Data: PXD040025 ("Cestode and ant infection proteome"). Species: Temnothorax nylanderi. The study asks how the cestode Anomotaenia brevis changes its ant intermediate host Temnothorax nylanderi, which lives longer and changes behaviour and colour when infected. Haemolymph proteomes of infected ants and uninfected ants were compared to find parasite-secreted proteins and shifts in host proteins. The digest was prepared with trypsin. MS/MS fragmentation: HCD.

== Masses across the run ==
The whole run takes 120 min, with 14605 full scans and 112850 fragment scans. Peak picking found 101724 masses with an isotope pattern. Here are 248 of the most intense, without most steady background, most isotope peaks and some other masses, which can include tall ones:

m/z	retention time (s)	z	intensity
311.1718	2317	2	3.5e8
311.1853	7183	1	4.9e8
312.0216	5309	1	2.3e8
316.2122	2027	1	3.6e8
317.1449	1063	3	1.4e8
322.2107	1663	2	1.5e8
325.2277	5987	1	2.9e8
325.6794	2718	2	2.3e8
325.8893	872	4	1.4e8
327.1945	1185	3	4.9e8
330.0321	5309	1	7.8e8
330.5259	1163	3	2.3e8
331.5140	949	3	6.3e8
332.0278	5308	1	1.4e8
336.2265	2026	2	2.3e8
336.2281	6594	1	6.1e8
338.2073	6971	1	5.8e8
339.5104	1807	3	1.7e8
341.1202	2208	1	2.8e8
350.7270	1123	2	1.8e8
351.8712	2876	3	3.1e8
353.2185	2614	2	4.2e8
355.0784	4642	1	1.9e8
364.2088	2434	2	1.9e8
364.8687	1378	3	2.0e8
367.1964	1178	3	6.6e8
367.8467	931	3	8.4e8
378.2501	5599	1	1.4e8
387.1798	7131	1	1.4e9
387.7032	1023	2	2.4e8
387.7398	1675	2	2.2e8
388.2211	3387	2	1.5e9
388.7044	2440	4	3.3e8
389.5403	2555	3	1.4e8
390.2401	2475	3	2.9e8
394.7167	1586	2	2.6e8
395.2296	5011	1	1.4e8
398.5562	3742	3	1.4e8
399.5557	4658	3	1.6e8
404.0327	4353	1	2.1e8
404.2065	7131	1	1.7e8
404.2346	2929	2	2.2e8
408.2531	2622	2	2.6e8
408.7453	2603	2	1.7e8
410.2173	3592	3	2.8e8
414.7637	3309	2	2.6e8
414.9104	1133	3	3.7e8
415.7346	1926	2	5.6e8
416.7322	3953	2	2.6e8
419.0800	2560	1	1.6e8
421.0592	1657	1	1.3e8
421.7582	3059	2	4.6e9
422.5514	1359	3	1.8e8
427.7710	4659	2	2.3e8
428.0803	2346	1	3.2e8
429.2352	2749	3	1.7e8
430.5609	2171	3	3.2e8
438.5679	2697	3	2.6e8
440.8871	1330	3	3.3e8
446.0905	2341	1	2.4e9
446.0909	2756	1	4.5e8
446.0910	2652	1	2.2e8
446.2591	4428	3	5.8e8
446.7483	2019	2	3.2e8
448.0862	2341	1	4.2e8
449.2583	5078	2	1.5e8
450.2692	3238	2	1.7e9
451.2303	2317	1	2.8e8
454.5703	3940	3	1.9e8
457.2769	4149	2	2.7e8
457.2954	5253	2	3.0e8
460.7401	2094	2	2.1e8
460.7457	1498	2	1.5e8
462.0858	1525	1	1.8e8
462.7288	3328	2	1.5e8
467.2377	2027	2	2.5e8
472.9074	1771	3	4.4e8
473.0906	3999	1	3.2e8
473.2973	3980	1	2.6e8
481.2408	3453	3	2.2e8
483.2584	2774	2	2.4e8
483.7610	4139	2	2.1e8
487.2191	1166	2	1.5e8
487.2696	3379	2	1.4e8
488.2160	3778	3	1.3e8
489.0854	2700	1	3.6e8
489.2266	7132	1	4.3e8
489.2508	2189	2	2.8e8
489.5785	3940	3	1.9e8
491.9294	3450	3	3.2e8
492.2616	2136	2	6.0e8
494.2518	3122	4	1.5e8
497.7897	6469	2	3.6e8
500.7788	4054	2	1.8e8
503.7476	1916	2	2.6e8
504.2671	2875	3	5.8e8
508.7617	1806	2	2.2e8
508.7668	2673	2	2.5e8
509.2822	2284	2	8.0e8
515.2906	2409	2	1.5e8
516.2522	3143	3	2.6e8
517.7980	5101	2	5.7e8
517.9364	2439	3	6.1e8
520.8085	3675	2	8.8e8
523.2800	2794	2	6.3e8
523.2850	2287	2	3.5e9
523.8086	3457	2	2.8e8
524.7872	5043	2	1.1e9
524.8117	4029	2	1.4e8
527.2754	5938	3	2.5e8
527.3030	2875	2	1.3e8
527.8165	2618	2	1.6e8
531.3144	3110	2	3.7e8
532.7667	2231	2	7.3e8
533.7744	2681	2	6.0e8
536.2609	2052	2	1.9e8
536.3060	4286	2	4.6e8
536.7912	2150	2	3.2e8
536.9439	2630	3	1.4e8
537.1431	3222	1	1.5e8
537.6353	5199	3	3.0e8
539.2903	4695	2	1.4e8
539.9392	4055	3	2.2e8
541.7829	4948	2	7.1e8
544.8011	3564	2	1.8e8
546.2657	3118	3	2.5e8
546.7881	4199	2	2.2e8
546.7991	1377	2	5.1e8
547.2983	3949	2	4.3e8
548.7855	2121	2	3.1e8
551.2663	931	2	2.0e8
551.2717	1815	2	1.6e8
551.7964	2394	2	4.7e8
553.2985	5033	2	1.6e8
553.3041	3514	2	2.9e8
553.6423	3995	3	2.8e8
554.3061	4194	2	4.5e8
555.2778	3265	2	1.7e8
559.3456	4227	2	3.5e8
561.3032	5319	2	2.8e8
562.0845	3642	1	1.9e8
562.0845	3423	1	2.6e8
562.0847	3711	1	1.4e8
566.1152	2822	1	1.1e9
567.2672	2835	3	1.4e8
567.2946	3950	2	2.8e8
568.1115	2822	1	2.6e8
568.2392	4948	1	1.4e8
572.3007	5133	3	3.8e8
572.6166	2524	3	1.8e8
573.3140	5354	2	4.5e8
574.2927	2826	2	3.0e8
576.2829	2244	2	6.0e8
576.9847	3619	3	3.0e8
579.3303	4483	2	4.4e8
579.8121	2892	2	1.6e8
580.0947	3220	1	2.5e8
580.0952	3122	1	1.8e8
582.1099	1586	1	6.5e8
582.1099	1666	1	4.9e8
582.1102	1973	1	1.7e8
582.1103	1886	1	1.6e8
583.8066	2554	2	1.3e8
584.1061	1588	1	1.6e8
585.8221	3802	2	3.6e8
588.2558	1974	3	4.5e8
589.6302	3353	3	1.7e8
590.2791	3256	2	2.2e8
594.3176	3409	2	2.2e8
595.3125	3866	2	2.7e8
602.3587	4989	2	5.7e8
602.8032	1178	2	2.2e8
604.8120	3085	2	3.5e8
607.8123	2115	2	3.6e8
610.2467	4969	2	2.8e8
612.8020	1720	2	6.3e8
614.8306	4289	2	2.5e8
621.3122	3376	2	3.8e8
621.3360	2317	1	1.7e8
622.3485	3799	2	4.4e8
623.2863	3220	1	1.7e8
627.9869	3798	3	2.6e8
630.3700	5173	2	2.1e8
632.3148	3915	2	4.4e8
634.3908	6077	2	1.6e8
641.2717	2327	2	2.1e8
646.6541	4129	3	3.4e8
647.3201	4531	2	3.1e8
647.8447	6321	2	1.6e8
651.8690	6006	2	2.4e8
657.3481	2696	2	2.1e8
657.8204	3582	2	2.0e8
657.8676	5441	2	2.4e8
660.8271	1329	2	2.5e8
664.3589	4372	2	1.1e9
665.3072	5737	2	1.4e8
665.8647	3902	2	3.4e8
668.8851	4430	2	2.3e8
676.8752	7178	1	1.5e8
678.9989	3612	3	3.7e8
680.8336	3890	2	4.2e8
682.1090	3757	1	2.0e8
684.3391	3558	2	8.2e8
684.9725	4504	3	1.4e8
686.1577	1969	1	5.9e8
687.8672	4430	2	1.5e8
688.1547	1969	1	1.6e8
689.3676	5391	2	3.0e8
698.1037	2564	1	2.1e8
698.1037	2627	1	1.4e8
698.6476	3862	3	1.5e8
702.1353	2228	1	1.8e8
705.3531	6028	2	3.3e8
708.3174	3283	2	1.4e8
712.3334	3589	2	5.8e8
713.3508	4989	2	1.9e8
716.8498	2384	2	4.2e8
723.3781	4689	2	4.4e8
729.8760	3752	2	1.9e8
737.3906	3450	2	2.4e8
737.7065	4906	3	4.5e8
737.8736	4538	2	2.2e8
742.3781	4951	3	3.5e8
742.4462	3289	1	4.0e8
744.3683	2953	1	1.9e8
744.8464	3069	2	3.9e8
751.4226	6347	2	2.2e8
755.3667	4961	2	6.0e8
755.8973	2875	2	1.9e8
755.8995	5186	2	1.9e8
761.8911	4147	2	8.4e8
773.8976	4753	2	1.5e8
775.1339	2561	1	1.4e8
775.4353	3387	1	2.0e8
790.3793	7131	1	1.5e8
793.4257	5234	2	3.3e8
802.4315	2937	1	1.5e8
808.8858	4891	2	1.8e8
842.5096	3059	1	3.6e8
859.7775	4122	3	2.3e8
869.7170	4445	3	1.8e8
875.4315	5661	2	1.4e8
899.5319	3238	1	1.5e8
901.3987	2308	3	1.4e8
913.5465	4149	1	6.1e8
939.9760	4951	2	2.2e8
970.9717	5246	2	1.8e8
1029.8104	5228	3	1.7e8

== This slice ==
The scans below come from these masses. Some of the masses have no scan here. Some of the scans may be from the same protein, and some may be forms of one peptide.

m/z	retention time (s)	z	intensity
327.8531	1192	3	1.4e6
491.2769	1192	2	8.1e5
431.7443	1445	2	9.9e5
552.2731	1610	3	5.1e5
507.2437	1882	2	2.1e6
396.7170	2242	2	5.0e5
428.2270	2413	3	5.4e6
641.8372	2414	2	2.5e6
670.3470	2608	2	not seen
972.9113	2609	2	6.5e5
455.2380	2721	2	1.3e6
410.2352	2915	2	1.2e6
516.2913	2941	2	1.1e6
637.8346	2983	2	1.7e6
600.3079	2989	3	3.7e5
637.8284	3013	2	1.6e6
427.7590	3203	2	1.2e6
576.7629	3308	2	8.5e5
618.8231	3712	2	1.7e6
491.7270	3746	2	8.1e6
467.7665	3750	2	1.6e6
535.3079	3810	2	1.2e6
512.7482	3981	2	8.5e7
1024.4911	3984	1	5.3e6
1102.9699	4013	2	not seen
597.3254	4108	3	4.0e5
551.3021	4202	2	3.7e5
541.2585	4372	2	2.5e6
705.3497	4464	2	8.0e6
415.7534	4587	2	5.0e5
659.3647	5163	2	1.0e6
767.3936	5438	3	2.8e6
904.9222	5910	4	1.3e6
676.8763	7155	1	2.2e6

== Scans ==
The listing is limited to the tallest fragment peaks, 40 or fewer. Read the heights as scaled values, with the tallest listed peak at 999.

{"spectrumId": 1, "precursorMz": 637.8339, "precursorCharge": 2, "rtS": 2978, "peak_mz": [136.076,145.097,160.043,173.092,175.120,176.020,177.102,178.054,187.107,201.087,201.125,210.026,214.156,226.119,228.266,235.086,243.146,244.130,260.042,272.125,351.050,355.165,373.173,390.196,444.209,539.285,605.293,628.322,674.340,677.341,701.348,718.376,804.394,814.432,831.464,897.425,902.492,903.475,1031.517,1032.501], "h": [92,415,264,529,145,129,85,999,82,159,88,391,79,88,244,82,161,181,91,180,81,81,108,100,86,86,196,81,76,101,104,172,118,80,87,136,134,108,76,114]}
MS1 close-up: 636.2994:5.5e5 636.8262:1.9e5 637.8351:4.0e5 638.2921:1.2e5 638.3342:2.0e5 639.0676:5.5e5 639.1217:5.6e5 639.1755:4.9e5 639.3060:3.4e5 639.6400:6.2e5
Likeliest peptide: TAAEALLTNKQD
Reliability: very high
From: Receptor expression-enhancing protein (LOC112452832, A0A6J1PIC6, Temnothorax curvispinosus)
Annotation:
  145.097 a2+
  173.092 b2+
  226.119 b3-H2O+
  244.130 b3+
  272.125 internal-AAE
  355.165 b4-H2O+
  373.173 b4+
  390.196 y3+
  444.209 b5+
  539.285 b6-H2O+
  605.293 y5+
  701.348 y6-NH3+
  718.376 y6+
  814.432 y7-NH3+
  831.464 y7+
  902.492 y8+
  1031.517 y9+

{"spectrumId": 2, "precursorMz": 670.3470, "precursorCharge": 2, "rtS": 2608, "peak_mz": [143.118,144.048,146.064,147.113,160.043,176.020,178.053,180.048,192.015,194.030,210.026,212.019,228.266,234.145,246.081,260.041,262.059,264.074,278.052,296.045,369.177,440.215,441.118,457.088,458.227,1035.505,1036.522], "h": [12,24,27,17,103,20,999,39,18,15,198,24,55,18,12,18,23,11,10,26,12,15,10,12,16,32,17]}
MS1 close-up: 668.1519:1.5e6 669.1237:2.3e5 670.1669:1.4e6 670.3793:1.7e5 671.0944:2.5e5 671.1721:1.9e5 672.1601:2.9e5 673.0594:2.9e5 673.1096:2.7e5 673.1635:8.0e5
Likeliest peptide: none found

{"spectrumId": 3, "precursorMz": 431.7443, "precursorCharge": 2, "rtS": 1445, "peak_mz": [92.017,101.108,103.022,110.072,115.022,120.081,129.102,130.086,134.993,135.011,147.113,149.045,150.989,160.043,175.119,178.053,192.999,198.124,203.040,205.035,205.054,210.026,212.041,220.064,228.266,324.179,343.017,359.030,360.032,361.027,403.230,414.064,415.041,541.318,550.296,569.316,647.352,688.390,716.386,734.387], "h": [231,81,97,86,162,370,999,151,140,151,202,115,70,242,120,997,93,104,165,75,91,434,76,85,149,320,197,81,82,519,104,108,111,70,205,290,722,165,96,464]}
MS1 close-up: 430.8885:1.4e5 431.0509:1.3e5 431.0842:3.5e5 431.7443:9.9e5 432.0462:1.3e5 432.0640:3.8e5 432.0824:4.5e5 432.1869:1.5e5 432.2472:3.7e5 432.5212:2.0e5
Likeliest peptide: KSPFVER
Reliability: very high
From: Heat shock protein 83 (DBV15_02871, A0A4S2JRH4, Temnothorax longispinosus)
Annotation:
  101.108 a1+
  120.081 imm(F)
  175.119 y1+
  198.124 b2-H2O+
  324.179 y5++
  403.230 y3+
  541.318 b5-H2O+
  550.296 y4+
  647.352 y5+
  734.387 y6+

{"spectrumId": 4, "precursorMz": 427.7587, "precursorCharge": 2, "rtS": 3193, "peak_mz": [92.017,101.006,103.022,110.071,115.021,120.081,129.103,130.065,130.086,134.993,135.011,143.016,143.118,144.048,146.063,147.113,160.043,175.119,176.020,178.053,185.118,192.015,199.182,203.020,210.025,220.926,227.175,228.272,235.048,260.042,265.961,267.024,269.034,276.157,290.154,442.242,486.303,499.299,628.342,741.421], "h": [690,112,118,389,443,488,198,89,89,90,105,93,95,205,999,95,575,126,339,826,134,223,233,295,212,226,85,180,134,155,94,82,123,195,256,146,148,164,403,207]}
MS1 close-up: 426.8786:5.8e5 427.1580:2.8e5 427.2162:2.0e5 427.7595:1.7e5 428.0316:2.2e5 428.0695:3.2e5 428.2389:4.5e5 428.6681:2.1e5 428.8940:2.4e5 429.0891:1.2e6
Likeliest peptide: ILEINPR
Reliability: high
From: Heat shock protein 83 (DBV15_02871, A0A4S2JRH4, Temnothorax longispinosus)
Annotation:
  175.119 y1+
  199.182 a2+
  227.175 b2+
  499.299 y4+
  628.342 y5+
  741.421 y6+

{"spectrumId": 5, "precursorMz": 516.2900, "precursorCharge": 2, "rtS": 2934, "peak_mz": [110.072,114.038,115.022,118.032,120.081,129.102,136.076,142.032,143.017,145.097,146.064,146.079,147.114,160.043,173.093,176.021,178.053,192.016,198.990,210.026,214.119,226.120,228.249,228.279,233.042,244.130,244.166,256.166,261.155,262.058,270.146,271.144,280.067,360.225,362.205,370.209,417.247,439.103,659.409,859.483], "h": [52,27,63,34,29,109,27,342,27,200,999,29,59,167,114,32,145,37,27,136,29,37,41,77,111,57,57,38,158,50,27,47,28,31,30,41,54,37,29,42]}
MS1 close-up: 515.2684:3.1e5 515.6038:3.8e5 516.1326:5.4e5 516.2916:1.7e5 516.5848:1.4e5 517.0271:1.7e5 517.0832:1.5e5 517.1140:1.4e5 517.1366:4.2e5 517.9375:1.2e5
Against scan 1, the neutral mass is about 243.09 Da lighter. The peaks in common include scan 1's b2+ and b3+. Moved by the same mass: scan 1's y3+ to 147.114 (y1+ here), y5+ to 362.205 (y3+ here), y8+ to 659.409 (y6+ here).
Likeliest peptide: TAAEALLTNK
Reliability: very high
From: Receptor expression-enhancing protein (LOC112452832, A0A6J1PIC6, Temnothorax curvispinosus)
Annotation:
  129.102 y1-H2O+
  145.097 a2+
  147.114 y1+
  173.093 b2+
  226.120 b3-H2O+
  244.130 b3+
  261.155 y2+
  362.205 y3+
  659.409 y6+
  859.483 y8+

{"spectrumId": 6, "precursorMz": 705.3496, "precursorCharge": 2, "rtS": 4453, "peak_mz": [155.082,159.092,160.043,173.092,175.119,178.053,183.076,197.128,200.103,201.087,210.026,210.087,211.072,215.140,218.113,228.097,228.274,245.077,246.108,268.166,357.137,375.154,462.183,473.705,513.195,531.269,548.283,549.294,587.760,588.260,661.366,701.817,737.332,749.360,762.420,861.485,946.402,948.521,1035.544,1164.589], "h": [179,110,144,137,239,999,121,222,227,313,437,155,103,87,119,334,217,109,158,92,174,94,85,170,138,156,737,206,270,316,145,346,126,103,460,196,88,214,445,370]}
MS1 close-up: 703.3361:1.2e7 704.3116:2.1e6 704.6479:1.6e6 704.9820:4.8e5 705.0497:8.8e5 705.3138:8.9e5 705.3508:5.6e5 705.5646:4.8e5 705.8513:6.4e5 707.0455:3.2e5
Likeliest peptide: [Carbamidomethyl]-STESSVTIPFER
Reliability: moderate
From: Phenoloxidase subunit A3 (DBV15_08372, A0A4S2KZU4, Temnothorax longispinosus), if the peptide is right
Annotation:
  175.119 y1+
  197.128 internal-TI-H2O
  215.140 internal-TI
  218.113 a2+
  228.097 b2-H2O+
  246.108 b2+
  357.137 b3-H2O+
  375.154 b3+
  462.183 b4+
  548.283 y4+
  661.366 y5+
  762.420 y6+
  861.485 y7+
  948.521 y8+
  1035.544 y9+
  1164.589 y10+

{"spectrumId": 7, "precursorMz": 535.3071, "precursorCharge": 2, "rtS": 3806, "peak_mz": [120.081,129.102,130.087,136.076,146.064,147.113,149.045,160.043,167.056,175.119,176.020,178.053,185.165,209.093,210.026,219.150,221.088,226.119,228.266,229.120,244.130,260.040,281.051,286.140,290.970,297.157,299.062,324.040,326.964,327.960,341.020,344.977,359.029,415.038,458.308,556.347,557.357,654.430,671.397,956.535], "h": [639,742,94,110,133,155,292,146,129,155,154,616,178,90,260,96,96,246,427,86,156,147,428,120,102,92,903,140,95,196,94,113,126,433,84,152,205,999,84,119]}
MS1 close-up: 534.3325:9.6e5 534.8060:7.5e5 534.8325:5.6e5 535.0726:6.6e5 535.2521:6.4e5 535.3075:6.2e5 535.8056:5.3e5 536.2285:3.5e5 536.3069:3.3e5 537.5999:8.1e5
Likeliest peptide: IDGLNPAQIK isolated at M+1
Reliability: moderate
From: Heat shock protein 83 (DBV15_02871, A0A4S2JRH4, Temnothorax longispinosus), if the peptide is right
Annotation:
  129.102 y1-H2O+
  130.087 y1-NH3+
  147.113 y1+
  229.120 b2+
  286.140 b3+
  556.347 y5+

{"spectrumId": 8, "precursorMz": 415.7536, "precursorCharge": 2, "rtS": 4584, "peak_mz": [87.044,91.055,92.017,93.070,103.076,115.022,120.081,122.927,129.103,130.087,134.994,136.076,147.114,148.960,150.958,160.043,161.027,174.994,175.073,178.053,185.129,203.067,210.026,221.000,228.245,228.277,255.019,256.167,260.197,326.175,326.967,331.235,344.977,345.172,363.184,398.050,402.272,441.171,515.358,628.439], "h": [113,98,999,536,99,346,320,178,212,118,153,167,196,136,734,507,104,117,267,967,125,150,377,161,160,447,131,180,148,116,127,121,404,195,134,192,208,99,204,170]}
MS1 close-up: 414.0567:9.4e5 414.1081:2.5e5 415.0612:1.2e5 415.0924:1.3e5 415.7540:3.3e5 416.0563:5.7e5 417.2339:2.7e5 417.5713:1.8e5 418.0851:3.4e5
Likeliest peptide: DSLLAAIK
Reliability: very high
From: Uncharacterized protein LOC112464430 (LOC112464430, A0A6J1R230, Temnothorax curvispinosus)
Annotation:
  129.103 y1-H2O+
  130.087 y1-NH3+
  147.114 y1+
  175.073 a2+
  203.067 b2+
  260.197 y2+
  331.235 y3+
  402.272 y4+
  515.358 y5+
  628.439 y6+

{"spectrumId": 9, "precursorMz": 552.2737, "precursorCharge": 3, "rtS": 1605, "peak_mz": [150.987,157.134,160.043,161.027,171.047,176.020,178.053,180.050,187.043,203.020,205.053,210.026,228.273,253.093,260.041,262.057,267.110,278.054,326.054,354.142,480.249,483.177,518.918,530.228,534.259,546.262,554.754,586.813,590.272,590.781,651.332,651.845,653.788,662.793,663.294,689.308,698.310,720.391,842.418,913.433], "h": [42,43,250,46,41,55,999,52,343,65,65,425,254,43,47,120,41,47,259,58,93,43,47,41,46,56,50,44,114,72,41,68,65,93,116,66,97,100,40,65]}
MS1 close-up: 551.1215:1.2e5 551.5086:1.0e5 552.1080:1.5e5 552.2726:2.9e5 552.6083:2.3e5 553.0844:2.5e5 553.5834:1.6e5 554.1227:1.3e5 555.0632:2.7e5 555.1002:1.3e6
Likeliest peptide: TDHEAVQREEEAIK
Reliability: moderate
From: Heat shock protein 83 (DBV15_02871, A0A4S2JRH4, Temnothorax longispinosus), if the peptide is right
Annotation:
  354.142 b3+
  480.249 y12+++
  483.177 b4+
  546.262 p-H2O+++
  586.813 y10++
  651.332 y11++
  653.788 b11-H2O++
  662.793 b11++
  663.294 b11++ iso1
  689.308 b12-H2O++
  698.310 b12++

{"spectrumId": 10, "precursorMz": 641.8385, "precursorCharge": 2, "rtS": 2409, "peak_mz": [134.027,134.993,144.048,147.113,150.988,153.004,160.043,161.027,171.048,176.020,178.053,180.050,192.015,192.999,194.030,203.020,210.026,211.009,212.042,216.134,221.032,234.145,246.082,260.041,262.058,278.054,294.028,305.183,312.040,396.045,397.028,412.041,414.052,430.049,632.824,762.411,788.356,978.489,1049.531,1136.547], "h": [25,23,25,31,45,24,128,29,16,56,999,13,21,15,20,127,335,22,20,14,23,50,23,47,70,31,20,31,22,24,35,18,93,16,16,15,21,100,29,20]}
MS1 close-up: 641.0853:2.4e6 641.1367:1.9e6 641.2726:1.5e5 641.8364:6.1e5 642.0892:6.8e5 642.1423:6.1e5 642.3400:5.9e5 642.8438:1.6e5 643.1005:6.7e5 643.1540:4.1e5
Likeliest peptide: IRYESLTDASK
Reliability: high
From: Heat shock protein 83 (LOC112459073, A0A6J1QBM1, Temnothorax curvispinosus)
Annotation:
  147.113 y1+
  216.134 y2-H2O+
  234.145 y2+
  305.183 y3+
  632.824 p-H2O++
  762.411 b6+
  978.489 b8+
  1049.531 b9+
  1136.547 b10+

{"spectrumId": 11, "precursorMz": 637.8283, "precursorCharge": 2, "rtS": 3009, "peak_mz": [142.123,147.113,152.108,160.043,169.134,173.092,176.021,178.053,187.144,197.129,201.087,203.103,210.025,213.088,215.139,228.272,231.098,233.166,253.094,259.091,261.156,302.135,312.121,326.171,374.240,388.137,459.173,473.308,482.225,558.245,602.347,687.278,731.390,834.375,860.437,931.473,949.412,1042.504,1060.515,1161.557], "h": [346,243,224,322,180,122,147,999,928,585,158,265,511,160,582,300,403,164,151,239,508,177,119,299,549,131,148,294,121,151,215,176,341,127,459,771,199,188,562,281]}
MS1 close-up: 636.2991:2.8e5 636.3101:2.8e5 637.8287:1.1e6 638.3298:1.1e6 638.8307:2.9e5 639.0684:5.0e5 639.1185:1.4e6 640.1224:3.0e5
Likeliest peptide: LTEAEEEVLNK
Reliability: very high
From: 40S ribosomal protein S8 (LOC112468917, A0A6J1RN36, Temnothorax curvispinosus)
Annotation:
  147.113 y1+
  173.092 internal-EA-CO
  187.144 a2+
  197.129 b2-H2O+
  201.087 internal-EA
  203.103 internal-TE-CO
  213.088 internal-TE-H2O
  215.139 b2+
  231.098 internal-TE
  259.091 internal-EE
  261.156 y2+
  302.135 internal-TEA
  326.171 b3-H2O+
  374.240 y3+
  388.137 internal-EEE
  459.173 internal-EAEE
  473.308 y4+
  602.347 y5+
  731.390 y6+
  860.437 y7+
  931.473 y8+
  1042.504 y9-H2O+
  1060.515 y9+
  1161.557 y10+

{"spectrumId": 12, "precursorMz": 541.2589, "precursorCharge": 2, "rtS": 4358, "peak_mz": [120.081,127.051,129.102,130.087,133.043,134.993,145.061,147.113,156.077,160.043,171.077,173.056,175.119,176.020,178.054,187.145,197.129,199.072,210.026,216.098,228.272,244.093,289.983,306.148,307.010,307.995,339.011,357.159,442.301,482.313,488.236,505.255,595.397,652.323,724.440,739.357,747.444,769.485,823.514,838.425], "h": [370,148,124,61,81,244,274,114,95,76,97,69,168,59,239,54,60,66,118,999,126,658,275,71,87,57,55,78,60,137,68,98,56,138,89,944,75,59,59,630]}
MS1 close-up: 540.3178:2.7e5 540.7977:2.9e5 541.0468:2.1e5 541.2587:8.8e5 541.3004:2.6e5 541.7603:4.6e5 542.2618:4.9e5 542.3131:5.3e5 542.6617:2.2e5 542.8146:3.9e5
Likeliest peptide: [Carbamidomethyl]-DAVSFC[Carbamidomethyl]GLR
Reliability: moderate
Close rivals: D[Carbamidomethyl]AVSFC[Carbamidomethyl]GLR, very low
These differ only in where the modification sits.
From: Phenoloxidase subunit A3 (DBV15_08372, A0A4S2KZU4, Temnothorax longispinosus)
Annotation (first sequence):
  120.081 imm(F)
  133.043 imm(C(cam))
  145.061 a1+
  173.056 b1+
  175.119 y1+
  216.098 a2+
  244.093 b2+
  505.255 y4+
  652.323 y5+
  739.357 y6+
  838.425 y7+

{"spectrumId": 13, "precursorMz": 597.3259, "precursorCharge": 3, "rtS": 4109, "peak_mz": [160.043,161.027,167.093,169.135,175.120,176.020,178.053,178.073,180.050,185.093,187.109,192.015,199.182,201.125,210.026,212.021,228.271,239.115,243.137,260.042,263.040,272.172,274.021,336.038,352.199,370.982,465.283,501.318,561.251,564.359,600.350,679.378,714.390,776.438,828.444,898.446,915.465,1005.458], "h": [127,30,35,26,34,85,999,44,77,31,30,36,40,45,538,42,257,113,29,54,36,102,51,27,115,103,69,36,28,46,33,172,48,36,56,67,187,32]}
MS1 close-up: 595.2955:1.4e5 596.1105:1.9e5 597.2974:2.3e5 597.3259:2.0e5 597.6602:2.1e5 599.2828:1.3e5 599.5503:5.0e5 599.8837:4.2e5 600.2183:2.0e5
Likeliest peptide: THLLVDPVSNNTNIPR
Reliability: very high
From: Ragulator complex protein LAMTOR1 (LOC112463315, A0A6J1QSJ4, Temnothorax curvispinosus)
Annotation:
  175.120 y1+
  239.115 b2+
  272.172 y2+
  352.199 b3+
  465.283 b4+
  564.359 b5+
  600.350 y5+
  679.378 b6+
  714.390 y6+
  776.438 b7+
  828.444 y7+
  898.446 y8-NH3+
  915.465 y8+

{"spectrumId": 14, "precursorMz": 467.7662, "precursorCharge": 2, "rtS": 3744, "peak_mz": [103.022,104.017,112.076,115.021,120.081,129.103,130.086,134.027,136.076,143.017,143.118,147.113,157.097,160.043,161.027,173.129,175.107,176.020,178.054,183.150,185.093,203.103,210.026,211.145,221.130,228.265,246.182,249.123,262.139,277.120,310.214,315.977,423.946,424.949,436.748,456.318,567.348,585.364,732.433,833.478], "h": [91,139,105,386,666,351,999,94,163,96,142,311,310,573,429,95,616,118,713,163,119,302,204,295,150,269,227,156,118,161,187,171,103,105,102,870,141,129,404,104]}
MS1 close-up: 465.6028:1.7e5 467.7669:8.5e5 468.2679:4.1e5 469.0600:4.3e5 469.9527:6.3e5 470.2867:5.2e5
Likeliest peptide: TTFEPLVK
Reliability: very high
From: Heat shock protein 83 (DBV15_02871, A0A4S2JRH4, Temnothorax longispinosus)
Annotation:
  120.081 imm(F)
  129.103 y1-H2O+
  130.086 y1-NH3+
  147.113 y1+
  175.107 a2+
  183.150 internal-PL-CO
  185.093 b2-H2O+
  203.103 b2+
  211.145 internal-PL
  221.130 internal-TF-CO
  246.182 y2+
  249.123 internal-TF
  277.120 internal-FE
  310.214 internal-PLV
  456.318 y4+
  567.348 y5-H2O+
  585.364 y5+
  732.433 y6+
  833.478 y7+

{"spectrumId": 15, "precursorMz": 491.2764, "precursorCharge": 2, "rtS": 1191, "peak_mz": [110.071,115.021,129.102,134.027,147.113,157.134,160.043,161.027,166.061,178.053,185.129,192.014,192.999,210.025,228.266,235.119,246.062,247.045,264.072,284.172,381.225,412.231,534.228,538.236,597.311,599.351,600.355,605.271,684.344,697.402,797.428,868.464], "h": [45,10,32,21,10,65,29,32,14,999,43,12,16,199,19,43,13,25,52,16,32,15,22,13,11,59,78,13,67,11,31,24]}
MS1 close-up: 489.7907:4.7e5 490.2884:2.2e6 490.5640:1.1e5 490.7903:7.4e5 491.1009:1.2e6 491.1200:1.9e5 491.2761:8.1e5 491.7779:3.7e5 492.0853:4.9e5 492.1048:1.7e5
Likeliest peptide: LAISNAHQK
Reliability: very high
From: Heat shock protein 83 (DBV15_02871, A0A4S2JRH4, Temnothorax longispinosus)
Annotation:
  110.071 imm(H)
  129.102 y1-H2O+
  147.113 y1+
  157.134 a2+
  185.129 b2+
  412.231 y3+
  597.311 y5+
  684.344 y6+
  797.428 y7+
  868.464 y8+

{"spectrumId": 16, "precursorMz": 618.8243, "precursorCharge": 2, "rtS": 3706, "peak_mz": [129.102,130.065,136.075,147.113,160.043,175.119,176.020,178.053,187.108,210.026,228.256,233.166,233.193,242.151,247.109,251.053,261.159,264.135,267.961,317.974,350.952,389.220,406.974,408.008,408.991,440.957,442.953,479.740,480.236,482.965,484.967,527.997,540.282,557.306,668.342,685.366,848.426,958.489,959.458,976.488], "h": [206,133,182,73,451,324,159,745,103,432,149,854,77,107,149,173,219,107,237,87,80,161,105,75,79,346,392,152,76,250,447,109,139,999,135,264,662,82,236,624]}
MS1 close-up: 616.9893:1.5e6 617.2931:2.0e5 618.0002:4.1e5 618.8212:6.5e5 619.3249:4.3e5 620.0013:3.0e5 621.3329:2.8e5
Likeliest peptide: FIQYQPGLDR
Reliability: very high
From: Receptor expression-enhancing protein (LOC112452832, A0A6J1PIC6, Temnothorax curvispinosus)
Annotation:
  136.075 imm(Y)
  175.119 y1+
  233.166 a2+
  242.151 internal-IQ
  261.159 b2+
  389.220 b3+
  479.740 y8-H2O++
  480.236 y8-NH3++
  540.282 y5-NH3+
  557.306 y5+
  668.342 y6-NH3+
  685.366 y6+
  848.426 y7+
  959.458 y8-NH3+
  976.488 y8+

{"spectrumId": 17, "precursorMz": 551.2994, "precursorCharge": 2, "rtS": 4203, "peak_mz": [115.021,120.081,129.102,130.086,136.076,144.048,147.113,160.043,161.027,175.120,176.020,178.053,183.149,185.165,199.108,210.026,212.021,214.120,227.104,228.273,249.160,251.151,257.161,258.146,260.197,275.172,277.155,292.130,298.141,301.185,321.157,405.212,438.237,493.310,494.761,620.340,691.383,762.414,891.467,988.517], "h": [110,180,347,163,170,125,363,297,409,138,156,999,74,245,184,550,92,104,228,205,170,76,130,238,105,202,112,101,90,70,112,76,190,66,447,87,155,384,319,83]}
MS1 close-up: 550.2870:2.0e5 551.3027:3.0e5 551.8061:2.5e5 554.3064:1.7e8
Likeliest peptide: LPEAASC[Carbamidomethyl]LLK
Reliability: high
From: Ragulator complex protein LAMTOR1 (LOC112463315, A0A6J1QSJ4, Temnothorax curvispinosus)
Annotation:
  129.102 y1-H2O+
  130.086 y1-NH3+
  147.113 y1+
  183.149 a2+
  260.197 y2+
  298.141 internal-PEA
  494.761 y9++
  620.340 y5+
  691.383 y6+
  762.414 y7+
  891.467 y8+
  988.517 y9+

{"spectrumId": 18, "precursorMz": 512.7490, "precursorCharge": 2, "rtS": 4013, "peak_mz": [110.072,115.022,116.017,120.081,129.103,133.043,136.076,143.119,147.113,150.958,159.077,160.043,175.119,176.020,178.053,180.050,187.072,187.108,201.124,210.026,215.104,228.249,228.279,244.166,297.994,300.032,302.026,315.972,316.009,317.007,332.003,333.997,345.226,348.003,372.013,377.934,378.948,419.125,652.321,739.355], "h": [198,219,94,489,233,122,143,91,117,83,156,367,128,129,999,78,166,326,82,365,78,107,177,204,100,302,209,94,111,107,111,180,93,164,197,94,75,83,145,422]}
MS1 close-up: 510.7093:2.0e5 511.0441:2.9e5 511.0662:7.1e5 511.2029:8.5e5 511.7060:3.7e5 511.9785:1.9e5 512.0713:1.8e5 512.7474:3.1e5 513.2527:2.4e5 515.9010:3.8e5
Likeliest peptide: DAVSFC[Carbamidomethyl]GLR
Reliability: very high
From: Phenoloxidase subunit A3 (DBV15_08372, A0A4S2KZU4, Temnothorax longispinosus)
Annotation:
  120.081 imm(F)
  133.043 imm(C(cam))
  159.077 a2+
  175.119 y1+
  187.072 b2+
  345.226 y3+
  652.321 y5+
  739.355 y6+

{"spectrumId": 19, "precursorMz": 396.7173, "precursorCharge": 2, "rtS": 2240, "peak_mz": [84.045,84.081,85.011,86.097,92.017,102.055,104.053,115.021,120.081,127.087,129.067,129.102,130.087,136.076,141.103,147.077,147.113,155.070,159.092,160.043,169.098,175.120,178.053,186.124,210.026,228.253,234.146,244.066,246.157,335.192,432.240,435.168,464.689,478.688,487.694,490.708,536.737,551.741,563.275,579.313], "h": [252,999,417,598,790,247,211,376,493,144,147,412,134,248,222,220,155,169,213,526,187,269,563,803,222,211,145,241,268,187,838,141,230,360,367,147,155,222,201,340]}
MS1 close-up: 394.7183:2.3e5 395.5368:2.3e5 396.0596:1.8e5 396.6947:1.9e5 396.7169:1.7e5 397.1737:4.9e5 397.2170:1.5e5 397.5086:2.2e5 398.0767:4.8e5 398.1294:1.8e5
Likeliest peptide: NVFPTSK
Reliability: high
From: Coatomer subunit zeta (LOC112456377, A0A6J1PXQ3, Temnothorax curvispinosus)
Annotation:
  84.081 imm(K-NH3)
  120.081 imm(F)
  129.102 y1-H2O+
  130.087 y1-NH3+
  147.113 y1+
  186.124 a2+
  234.146 y2+
  335.192 y3+
  432.240 y4+
  579.313 y5+

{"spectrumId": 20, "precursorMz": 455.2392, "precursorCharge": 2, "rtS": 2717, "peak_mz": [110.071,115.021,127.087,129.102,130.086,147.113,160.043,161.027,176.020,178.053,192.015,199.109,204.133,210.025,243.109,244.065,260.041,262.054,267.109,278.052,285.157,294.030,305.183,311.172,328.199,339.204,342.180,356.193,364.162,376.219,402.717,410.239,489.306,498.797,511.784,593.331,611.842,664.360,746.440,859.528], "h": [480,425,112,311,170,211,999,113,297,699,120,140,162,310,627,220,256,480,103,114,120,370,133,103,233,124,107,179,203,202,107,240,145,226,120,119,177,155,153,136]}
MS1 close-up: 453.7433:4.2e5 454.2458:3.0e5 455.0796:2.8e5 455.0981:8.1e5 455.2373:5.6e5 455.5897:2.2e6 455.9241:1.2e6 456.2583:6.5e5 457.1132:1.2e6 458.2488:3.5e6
Likeliest peptide: SGTAEFLGK
Reliability: high
From: Heat shock protein 83 (DBV15_02871, A0A4S2JRH4, Temnothorax longispinosus)
Annotation:
  129.102 y1-H2O+
  130.086 y1-NH3+
  147.113 y1+
  204.133 y2+
  402.717 y8-H2O++
  593.331 y5+
  664.360 y6+

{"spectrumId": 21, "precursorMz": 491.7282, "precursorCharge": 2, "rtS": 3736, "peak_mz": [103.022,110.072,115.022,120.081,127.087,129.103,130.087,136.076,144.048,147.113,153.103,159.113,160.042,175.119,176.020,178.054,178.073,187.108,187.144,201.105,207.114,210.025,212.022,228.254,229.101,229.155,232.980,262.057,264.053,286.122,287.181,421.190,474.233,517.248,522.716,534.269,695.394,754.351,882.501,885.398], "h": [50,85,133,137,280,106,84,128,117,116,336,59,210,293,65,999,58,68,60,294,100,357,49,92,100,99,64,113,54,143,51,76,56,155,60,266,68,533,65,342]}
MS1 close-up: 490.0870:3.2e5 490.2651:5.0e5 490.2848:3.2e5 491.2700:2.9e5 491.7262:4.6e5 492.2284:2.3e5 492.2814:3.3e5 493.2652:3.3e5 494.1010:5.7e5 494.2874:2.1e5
Likeliest peptide: PMGYPFDR
Reliability: very high
From: Phenoloxidase subunit A3 (DBV15_08372, A0A4S2KZU4, Temnothorax longispinosus)
Annotation:
  120.081 imm(F)
  136.076 imm(Y)
  175.119 y1+
  201.105 a2+
  229.101 b2+
  286.122 b3+
  517.248 y4-NH3+
  534.269 y4+
  754.351 y6+
  885.398 y7+

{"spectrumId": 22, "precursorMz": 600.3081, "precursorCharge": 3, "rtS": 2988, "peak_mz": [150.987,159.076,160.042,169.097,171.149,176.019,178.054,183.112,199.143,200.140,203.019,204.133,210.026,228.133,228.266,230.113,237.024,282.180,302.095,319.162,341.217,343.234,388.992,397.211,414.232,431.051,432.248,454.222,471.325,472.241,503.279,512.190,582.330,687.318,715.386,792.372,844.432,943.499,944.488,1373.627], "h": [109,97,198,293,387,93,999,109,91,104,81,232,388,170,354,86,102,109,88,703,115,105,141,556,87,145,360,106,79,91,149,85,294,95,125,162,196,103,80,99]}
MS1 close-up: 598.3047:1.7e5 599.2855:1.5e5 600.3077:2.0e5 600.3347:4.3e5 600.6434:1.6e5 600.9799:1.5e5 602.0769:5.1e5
Likeliest peptide: VVQVDADEVEEDKPVK
Reliability: high
From: Heat shock protein 83 (DBV15_02871, A0A4S2JRH4, Temnothorax longispinosus)
Annotation:
  171.149 a2+
  199.143 b2+
  343.234 y3+
  471.325 y4+
  687.318 y12++
  715.386 y6+
  792.372 y14-NH3++
  844.432 y7+
  943.499 y8+
  1373.627 y12+

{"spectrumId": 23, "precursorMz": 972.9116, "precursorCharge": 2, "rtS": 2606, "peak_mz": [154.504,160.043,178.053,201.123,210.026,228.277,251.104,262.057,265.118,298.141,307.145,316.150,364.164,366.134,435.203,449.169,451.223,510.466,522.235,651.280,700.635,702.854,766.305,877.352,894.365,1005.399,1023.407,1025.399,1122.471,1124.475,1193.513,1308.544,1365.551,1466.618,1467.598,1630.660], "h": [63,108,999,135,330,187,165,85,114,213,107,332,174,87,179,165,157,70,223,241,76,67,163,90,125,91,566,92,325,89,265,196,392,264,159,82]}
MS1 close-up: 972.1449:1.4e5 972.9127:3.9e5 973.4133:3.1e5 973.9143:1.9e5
Likeliest peptide: ISDYTGDAVEQDESAGC[Carbamidomethyl]K
Reliability: very high
From: Phenoloxidase subunit A3 (DBV15_08372, A0A4S2KZU4, Temnothorax longispinosus)
Annotation:
  201.123 b2+
  265.118 internal-YT
  298.141 b3-H2O+
  307.145 y2+
  316.150 b3+
  364.164 y3+
  435.203 y4+
  522.235 y5+
  651.280 y6+
  766.305 y7+
  894.365 y8+
  1005.399 y9-H2O+
  1023.407 y9+
  1122.471 y10+
  1193.513 y11+
  1308.544 y12+
  1365.551 y13+
  1466.618 y14+

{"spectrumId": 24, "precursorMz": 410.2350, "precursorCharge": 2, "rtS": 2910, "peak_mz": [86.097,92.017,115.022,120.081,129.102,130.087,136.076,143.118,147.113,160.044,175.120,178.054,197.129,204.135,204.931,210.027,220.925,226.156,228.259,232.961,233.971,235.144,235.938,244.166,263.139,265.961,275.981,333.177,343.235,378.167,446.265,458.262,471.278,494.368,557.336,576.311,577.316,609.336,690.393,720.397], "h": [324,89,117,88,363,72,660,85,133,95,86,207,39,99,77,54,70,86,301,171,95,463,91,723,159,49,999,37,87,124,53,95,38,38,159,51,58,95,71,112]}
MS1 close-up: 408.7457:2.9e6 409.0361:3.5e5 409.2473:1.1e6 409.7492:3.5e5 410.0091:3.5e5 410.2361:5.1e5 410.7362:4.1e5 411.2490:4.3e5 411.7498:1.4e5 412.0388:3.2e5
Likeliest peptide: VYVDVPK
Reliability: very high
From: Protein FAM151B isoform X1 (LOC112454013, A0A6J1PNL4, Temnothorax curvispinosus)
Annotation:
  129.102 y1-H2O+
  130.087 y1-NH3+
  136.076 imm(Y)
  147.113 y1+
  226.156 y2-H2O+
  235.144 a2+
  244.166 y2+
  263.139 b2+
  343.235 y3+
  378.167 internal-YVD
  458.262 y4+
  557.336 y5+
  576.311 b5+
  720.397 y6+

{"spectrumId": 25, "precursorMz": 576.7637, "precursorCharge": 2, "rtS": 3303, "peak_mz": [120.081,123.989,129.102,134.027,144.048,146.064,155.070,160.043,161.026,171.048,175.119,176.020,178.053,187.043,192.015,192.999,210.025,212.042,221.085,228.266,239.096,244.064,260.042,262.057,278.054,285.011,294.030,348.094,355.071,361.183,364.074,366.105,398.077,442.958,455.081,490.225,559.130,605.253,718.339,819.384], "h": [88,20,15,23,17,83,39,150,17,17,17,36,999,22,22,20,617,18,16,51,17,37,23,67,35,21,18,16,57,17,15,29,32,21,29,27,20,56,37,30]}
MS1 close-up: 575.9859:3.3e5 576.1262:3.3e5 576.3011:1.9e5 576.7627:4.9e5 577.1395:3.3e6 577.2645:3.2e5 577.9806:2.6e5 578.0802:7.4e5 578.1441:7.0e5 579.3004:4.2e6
Likeliest peptide: EGFTLDEGER
Reliability: high
From: Heat shock protein 83 (DBV15_02871, A0A4S2JRH4, Temnothorax longispinosus)
Annotation:
  120.081 imm(F)
  175.119 y1+
  361.183 y3+
  490.225 y4+
  605.253 y5+
  718.339 y6+
  819.384 y7+

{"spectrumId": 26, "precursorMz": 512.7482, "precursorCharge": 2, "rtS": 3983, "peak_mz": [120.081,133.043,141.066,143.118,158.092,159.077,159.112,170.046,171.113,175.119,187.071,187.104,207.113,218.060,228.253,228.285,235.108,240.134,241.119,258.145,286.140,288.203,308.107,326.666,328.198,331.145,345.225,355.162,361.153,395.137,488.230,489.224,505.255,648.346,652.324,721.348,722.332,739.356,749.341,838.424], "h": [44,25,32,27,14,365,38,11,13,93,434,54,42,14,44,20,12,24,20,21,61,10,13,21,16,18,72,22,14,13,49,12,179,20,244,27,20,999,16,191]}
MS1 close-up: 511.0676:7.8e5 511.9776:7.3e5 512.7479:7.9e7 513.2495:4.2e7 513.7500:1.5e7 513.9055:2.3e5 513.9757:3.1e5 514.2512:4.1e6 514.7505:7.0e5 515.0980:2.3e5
The same precursor as scan 18. Shared peaks include scan 18's b2+, y1+, y3+, y5+ and y6+.
Likeliest peptide: DAVSFC[Carbamidomethyl]GLR
Reliability: very high
From: Phenoloxidase subunit A3 (DBV15_08372, A0A4S2KZU4, Temnothorax longispinosus)
Annotation:
  120.081 imm(F)
  133.043 imm(C(cam))
  143.118 internal-AV-CO
  158.092 y1-NH3+
  159.077 a2+
  171.113 internal-AV
  175.119 y1+
  187.071 b2+
  207.113 internal-SF-CO
  218.060 internal-C[Carbamidomethyl]G
  235.108 internal-SF
  258.145 a3+
  286.140 b3+
  288.203 y2+
  308.107 internal-FC[Carbamidomethyl]
  326.666 y5++
  328.198 y3-NH3+
  331.145 internal-C[Carbamidomethyl]GL
  345.225 y3+
  355.162 b4-H2O+
  395.137 internal-SFC[Carbamidomethyl]
  488.230 y4-NH3+
  505.255 y4+
  652.324 y5+
  721.348 y6-H2O+
  722.332 y6-NH3+
  739.356 y6+
  838.424 y7+

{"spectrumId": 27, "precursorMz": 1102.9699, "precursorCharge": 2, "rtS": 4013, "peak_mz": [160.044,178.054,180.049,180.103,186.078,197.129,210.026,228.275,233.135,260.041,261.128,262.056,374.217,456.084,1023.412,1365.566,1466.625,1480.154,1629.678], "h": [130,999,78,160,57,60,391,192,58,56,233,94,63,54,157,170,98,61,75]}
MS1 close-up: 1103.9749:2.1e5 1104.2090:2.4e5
Relative to scan 23, the neutral mass is about 260.12 Da heavier. Recurring here: that scan's y9+, y13+ and y14+.
Likeliest peptide: IM[Oxidation]ISDYTGDAVEQDESAGC[Carbamidomethyl]K
Reliability: high
From: Phenoloxidase subunit A3 (DBV15_08372, A0A4S2KZU4, Temnothorax longispinosus)
Annotation:
  197.129 b2-CH4SO+
  233.135 a2+
  261.128 b2+
  374.217 b3+
  1023.412 y9+
  1365.566 y13+
  1466.625 y14+
  1629.678 y15+

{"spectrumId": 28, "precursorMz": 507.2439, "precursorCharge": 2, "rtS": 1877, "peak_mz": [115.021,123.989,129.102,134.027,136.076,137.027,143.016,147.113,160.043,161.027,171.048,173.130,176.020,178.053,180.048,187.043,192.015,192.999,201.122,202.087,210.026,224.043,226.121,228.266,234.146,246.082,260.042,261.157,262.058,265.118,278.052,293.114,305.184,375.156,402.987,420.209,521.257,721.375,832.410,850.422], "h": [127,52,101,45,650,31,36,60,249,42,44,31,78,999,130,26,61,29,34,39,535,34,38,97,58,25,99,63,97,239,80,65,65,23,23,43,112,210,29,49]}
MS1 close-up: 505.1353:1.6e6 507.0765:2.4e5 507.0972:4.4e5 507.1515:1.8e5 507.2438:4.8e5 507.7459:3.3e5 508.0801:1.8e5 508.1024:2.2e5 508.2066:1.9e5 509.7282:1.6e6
Compared with scan 10, the neutral mass is about 269.19 Da lighter. The peaks in common include that scan's y1+, y2+ and y3+.
Likeliest peptide: YESLTDASK
Reliability: very high
From: Heat shock protein 83 (LOC112459073, A0A6J1QBM1, Temnothorax curvispinosus)
Annotation:
  129.102 y1-H2O+
  136.076 imm(Y)
  147.113 y1+
  234.146 y2+
  265.118 a2+
  293.114 b2+
  305.184 y3+
  420.209 y4+
  521.257 y5+
  721.375 y7+
  832.410 y8-H2O+
  850.422 y8+

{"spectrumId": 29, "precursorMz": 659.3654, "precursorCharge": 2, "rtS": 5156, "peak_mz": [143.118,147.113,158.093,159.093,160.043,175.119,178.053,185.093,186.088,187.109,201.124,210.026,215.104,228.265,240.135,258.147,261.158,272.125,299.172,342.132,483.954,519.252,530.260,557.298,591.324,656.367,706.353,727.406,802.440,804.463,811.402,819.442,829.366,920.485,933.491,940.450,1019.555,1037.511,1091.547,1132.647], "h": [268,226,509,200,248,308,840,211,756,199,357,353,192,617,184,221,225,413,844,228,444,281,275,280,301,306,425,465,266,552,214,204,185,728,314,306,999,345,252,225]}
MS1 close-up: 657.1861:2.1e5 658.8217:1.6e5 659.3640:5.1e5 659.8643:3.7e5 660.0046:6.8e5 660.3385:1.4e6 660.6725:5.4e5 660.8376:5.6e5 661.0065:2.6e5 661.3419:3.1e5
Likeliest peptide: NAIVTIDATPFR
Reliability: very high
From: 40S ribosomal protein S8 (LOC112468917, A0A6J1RN36, Temnothorax curvispinosus)
Annotation:
  158.093 a2+
  175.119 y1+
  186.088 b2+
  299.172 b3+
  591.324 y5+
  706.353 y6+
  727.406 b7+
  819.442 y7+
  920.485 y8+
  1019.555 y9+
  1132.647 y10+

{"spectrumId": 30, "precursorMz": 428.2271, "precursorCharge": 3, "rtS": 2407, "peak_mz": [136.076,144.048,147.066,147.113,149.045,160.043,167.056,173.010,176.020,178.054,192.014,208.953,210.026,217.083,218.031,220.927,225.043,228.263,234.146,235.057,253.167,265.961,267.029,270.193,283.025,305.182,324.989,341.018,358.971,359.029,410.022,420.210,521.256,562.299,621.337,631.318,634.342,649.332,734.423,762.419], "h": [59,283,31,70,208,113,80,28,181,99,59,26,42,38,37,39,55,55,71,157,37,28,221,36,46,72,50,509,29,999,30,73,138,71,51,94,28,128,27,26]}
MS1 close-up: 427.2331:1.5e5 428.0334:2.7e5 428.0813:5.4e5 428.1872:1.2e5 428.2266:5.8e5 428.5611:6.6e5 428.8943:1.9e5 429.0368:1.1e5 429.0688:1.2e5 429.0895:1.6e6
Same neutral mass as scan 10, at another charge and at about the same time. Recurring here: scan 10's b6+, y1+, y2+ and y3+.
Likeliest peptide: IRYESLTDASK
Reliability: very high
From: Heat shock protein 83 (LOC112459073, A0A6J1QBM1, Temnothorax curvispinosus)
Annotation:
  136.076 imm(Y)
  147.113 y1+
  234.146 y2+
  253.167 b2-NH3+
  270.193 b2+
  305.182 y3+
  420.210 y4+
  521.256 y5+
  562.299 b4+
  621.337 a5+
  631.318 b5-H2O+
  634.342 y6+
  649.332 b5+
  734.423 a6+
  762.419 b6+

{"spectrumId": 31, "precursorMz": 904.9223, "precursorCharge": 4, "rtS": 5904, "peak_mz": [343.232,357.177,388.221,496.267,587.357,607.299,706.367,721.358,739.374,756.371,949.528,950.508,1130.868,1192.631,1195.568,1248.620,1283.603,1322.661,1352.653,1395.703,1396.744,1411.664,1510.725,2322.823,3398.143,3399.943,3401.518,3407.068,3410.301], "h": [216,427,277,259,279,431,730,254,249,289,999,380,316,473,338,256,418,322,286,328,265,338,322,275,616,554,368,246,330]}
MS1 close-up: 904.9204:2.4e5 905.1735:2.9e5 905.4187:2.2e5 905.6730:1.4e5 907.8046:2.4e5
Likeliest peptide: NLEENRPIGGDSLDQFNFC[Carbamidomethyl]GC[Carbamidomethyl]GWPQHMLVPK isolated at M+1
Reliability: high
From: Phenoloxidase subunit A3 (DBV15_08372, A0A4S2KZU4, Temnothorax longispinosus)
Annotation:
  343.232 y3+
  357.177 b3+
  587.357 y5+
  607.299 internal-PQHML
  706.367 internal-PQHMLV
  756.371 b6+
  949.528 y8+
  1192.631 y10+
  1195.568 b11+
  1352.653 y11+
  1395.703 b13+
  1510.725 b14+

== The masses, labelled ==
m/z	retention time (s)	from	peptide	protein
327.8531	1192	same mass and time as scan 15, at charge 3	LAISNAHQK	Heat shock protein 83 (A0A4S2JRH4)
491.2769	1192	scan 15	LAISNAHQK	Heat shock protein 83 (A0A4S2JRH4)
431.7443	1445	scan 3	KSPFVER	Heat shock protein 83 (A0A4S2JRH4)
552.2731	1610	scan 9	TDHEAVQREEEAIK (uncertain)	Heat shock protein 83 (A0A4S2JRH4), if the peptide is right
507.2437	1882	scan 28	YESLTDASK	Heat shock protein 83 (A0A6J1QBM1)
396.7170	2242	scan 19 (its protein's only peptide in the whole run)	NVFPTSK	Coatomer subunit zeta (A0A6J1PXQ3) (rests on one peptide)
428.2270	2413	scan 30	IRYESLTDASK	Heat shock protein 83 (A0A6J1QBM1)
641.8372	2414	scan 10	IRYESLTDASK	Heat shock protein 83 (A0A6J1QBM1)
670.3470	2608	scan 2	not assigned	-
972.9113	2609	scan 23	ISDYTGDAVEQDESAGC[Carbamidomethyl]K	Phenoloxidase subunit A3 (A0A4S2KZU4)
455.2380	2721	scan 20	SGTAEFLGK	Heat shock protein 83 (A0A4S2JRH4)
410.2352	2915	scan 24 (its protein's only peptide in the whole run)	VYVDVPK	Protein FAM151B isoform X1 (A0A6J1PNL4) (rests on one peptide)
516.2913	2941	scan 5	TAAEALLTNK	Receptor expression-enhancing protein (A0A6J1PIC6)
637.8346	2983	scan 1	TAAEALLTNKQD	Receptor expression-enhancing protein (A0A6J1PIC6)
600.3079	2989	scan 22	VVQVDADEVEEDKPVK	Heat shock protein 83 (A0A4S2JRH4)
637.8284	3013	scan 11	LTEAEEEVLNK	40S ribosomal protein S8 (A0A6J1RN36)
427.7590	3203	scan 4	ILEINPR	Heat shock protein 83 (A0A4S2JRH4)
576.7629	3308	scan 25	EGFTLDEGER	Heat shock protein 83 (A0A4S2JRH4)
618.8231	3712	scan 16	FIQYQPGLDR	Receptor expression-enhancing protein (A0A6J1PIC6)
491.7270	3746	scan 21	PMGYPFDR	Phenoloxidase subunit A3 (A0A4S2KZU4)
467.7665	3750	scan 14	TTFEPLVK	Heat shock protein 83 (A0A4S2JRH4)
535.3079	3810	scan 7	IDGLNPAQIK isolated at M+1 (uncertain)	Heat shock protein 83 (A0A4S2JRH4), if the peptide is right
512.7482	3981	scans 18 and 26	DAVSFC[Carbamidomethyl]GLR	Phenoloxidase subunit A3 (A0A4S2KZU4)
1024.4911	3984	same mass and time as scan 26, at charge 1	DAVSFC[Carbamidomethyl]GLR	Phenoloxidase subunit A3 (A0A4S2KZU4)
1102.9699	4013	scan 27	IM[Oxidation]ISDYTGDAVEQDESAGC[Carbamidomethyl]K	Phenoloxidase subunit A3 (A0A4S2KZU4)
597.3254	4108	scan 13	THLLVDPVSNNTNIPR	Ragulator complex protein LAMTOR1 (A0A6J1QSJ4)
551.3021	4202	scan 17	LPEAASC[Carbamidomethyl]LLK	Ragulator complex protein LAMTOR1 (A0A6J1QSJ4)
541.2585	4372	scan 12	[Carbamidomethyl]-DAVSFC[Carbamidomethyl]GLR (site uncertain)	Phenoloxidase subunit A3 (A0A4S2KZU4)
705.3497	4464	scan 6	[Carbamidomethyl]-STESSVTIPFER (uncertain)	Phenoloxidase subunit A3 (A0A4S2KZU4), if the peptide is right
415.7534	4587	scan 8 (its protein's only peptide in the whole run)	DSLLAAIK	Uncharacterized protein LOC112464430 (A0A6J1R230) (rests on one peptide)
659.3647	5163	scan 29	NAIVTIDATPFR	40S ribosomal protein S8 (A0A6J1RN36)
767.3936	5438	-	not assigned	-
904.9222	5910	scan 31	NLEENRPIGGDSLDQFNFC[Carbamidomethyl]GC[Carbamidomethyl]GWPQHMLVPK isolated at M+1	Phenoloxidase subunit A3 (A0A4S2KZU4)
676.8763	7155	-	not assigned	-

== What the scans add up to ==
- Scans 1, 5 and 16: 3 peptides of Receptor expression-enhancing protein (LOC112452832, A0A6J1PIC6, Temnothorax curvispinosus). These scans cover residues 155-164 and 176-187 of its 187 residues.
- Scans 3, 4, 14, 15, 20, 22 and 25: 7 peptides of Heat shock protein 83 (DBV15_02871, A0A4S2JRH4, Temnothorax longispinosus). These scans cover residues 248-256, 364-379, 633-639, 676-685, 695-702, 742-750 and 765-771 of its 877 residues. Scans 7 and 9 may belong here too.
- Scans 10, 28 and 30: 2 peptides of Heat shock protein 83 (LOC112459073, A0A6J1QBM1, Temnothorax curvispinosus). These scans cover residues 55-65 of its 724 residues.
- Scans 11 and 29: 2 peptides of 40S ribosomal protein S8 (LOC112468917, A0A6J1RN36, Temnothorax curvispinosus). These scans cover residues 99-110 and 129-139 of its 208 residues.
- Scans 12, 18, 21, 23, 26, 27 and 31: 5 peptides of Phenoloxidase subunit A3 (DBV15_08372, A0A4S2KZU4, Temnothorax longispinosus). These scans cover residues 909-939, 951-979 and 988-995 of its 1041 residues. Scan 6 may belong here too.
- Scans 13 and 17: 2 peptides of Ragulator complex protein LAMTOR1 (LOC112463315, A0A6J1QSJ4, Temnothorax curvispinosus). These scans cover residues 42-57 and 126-135 of its 185 residues.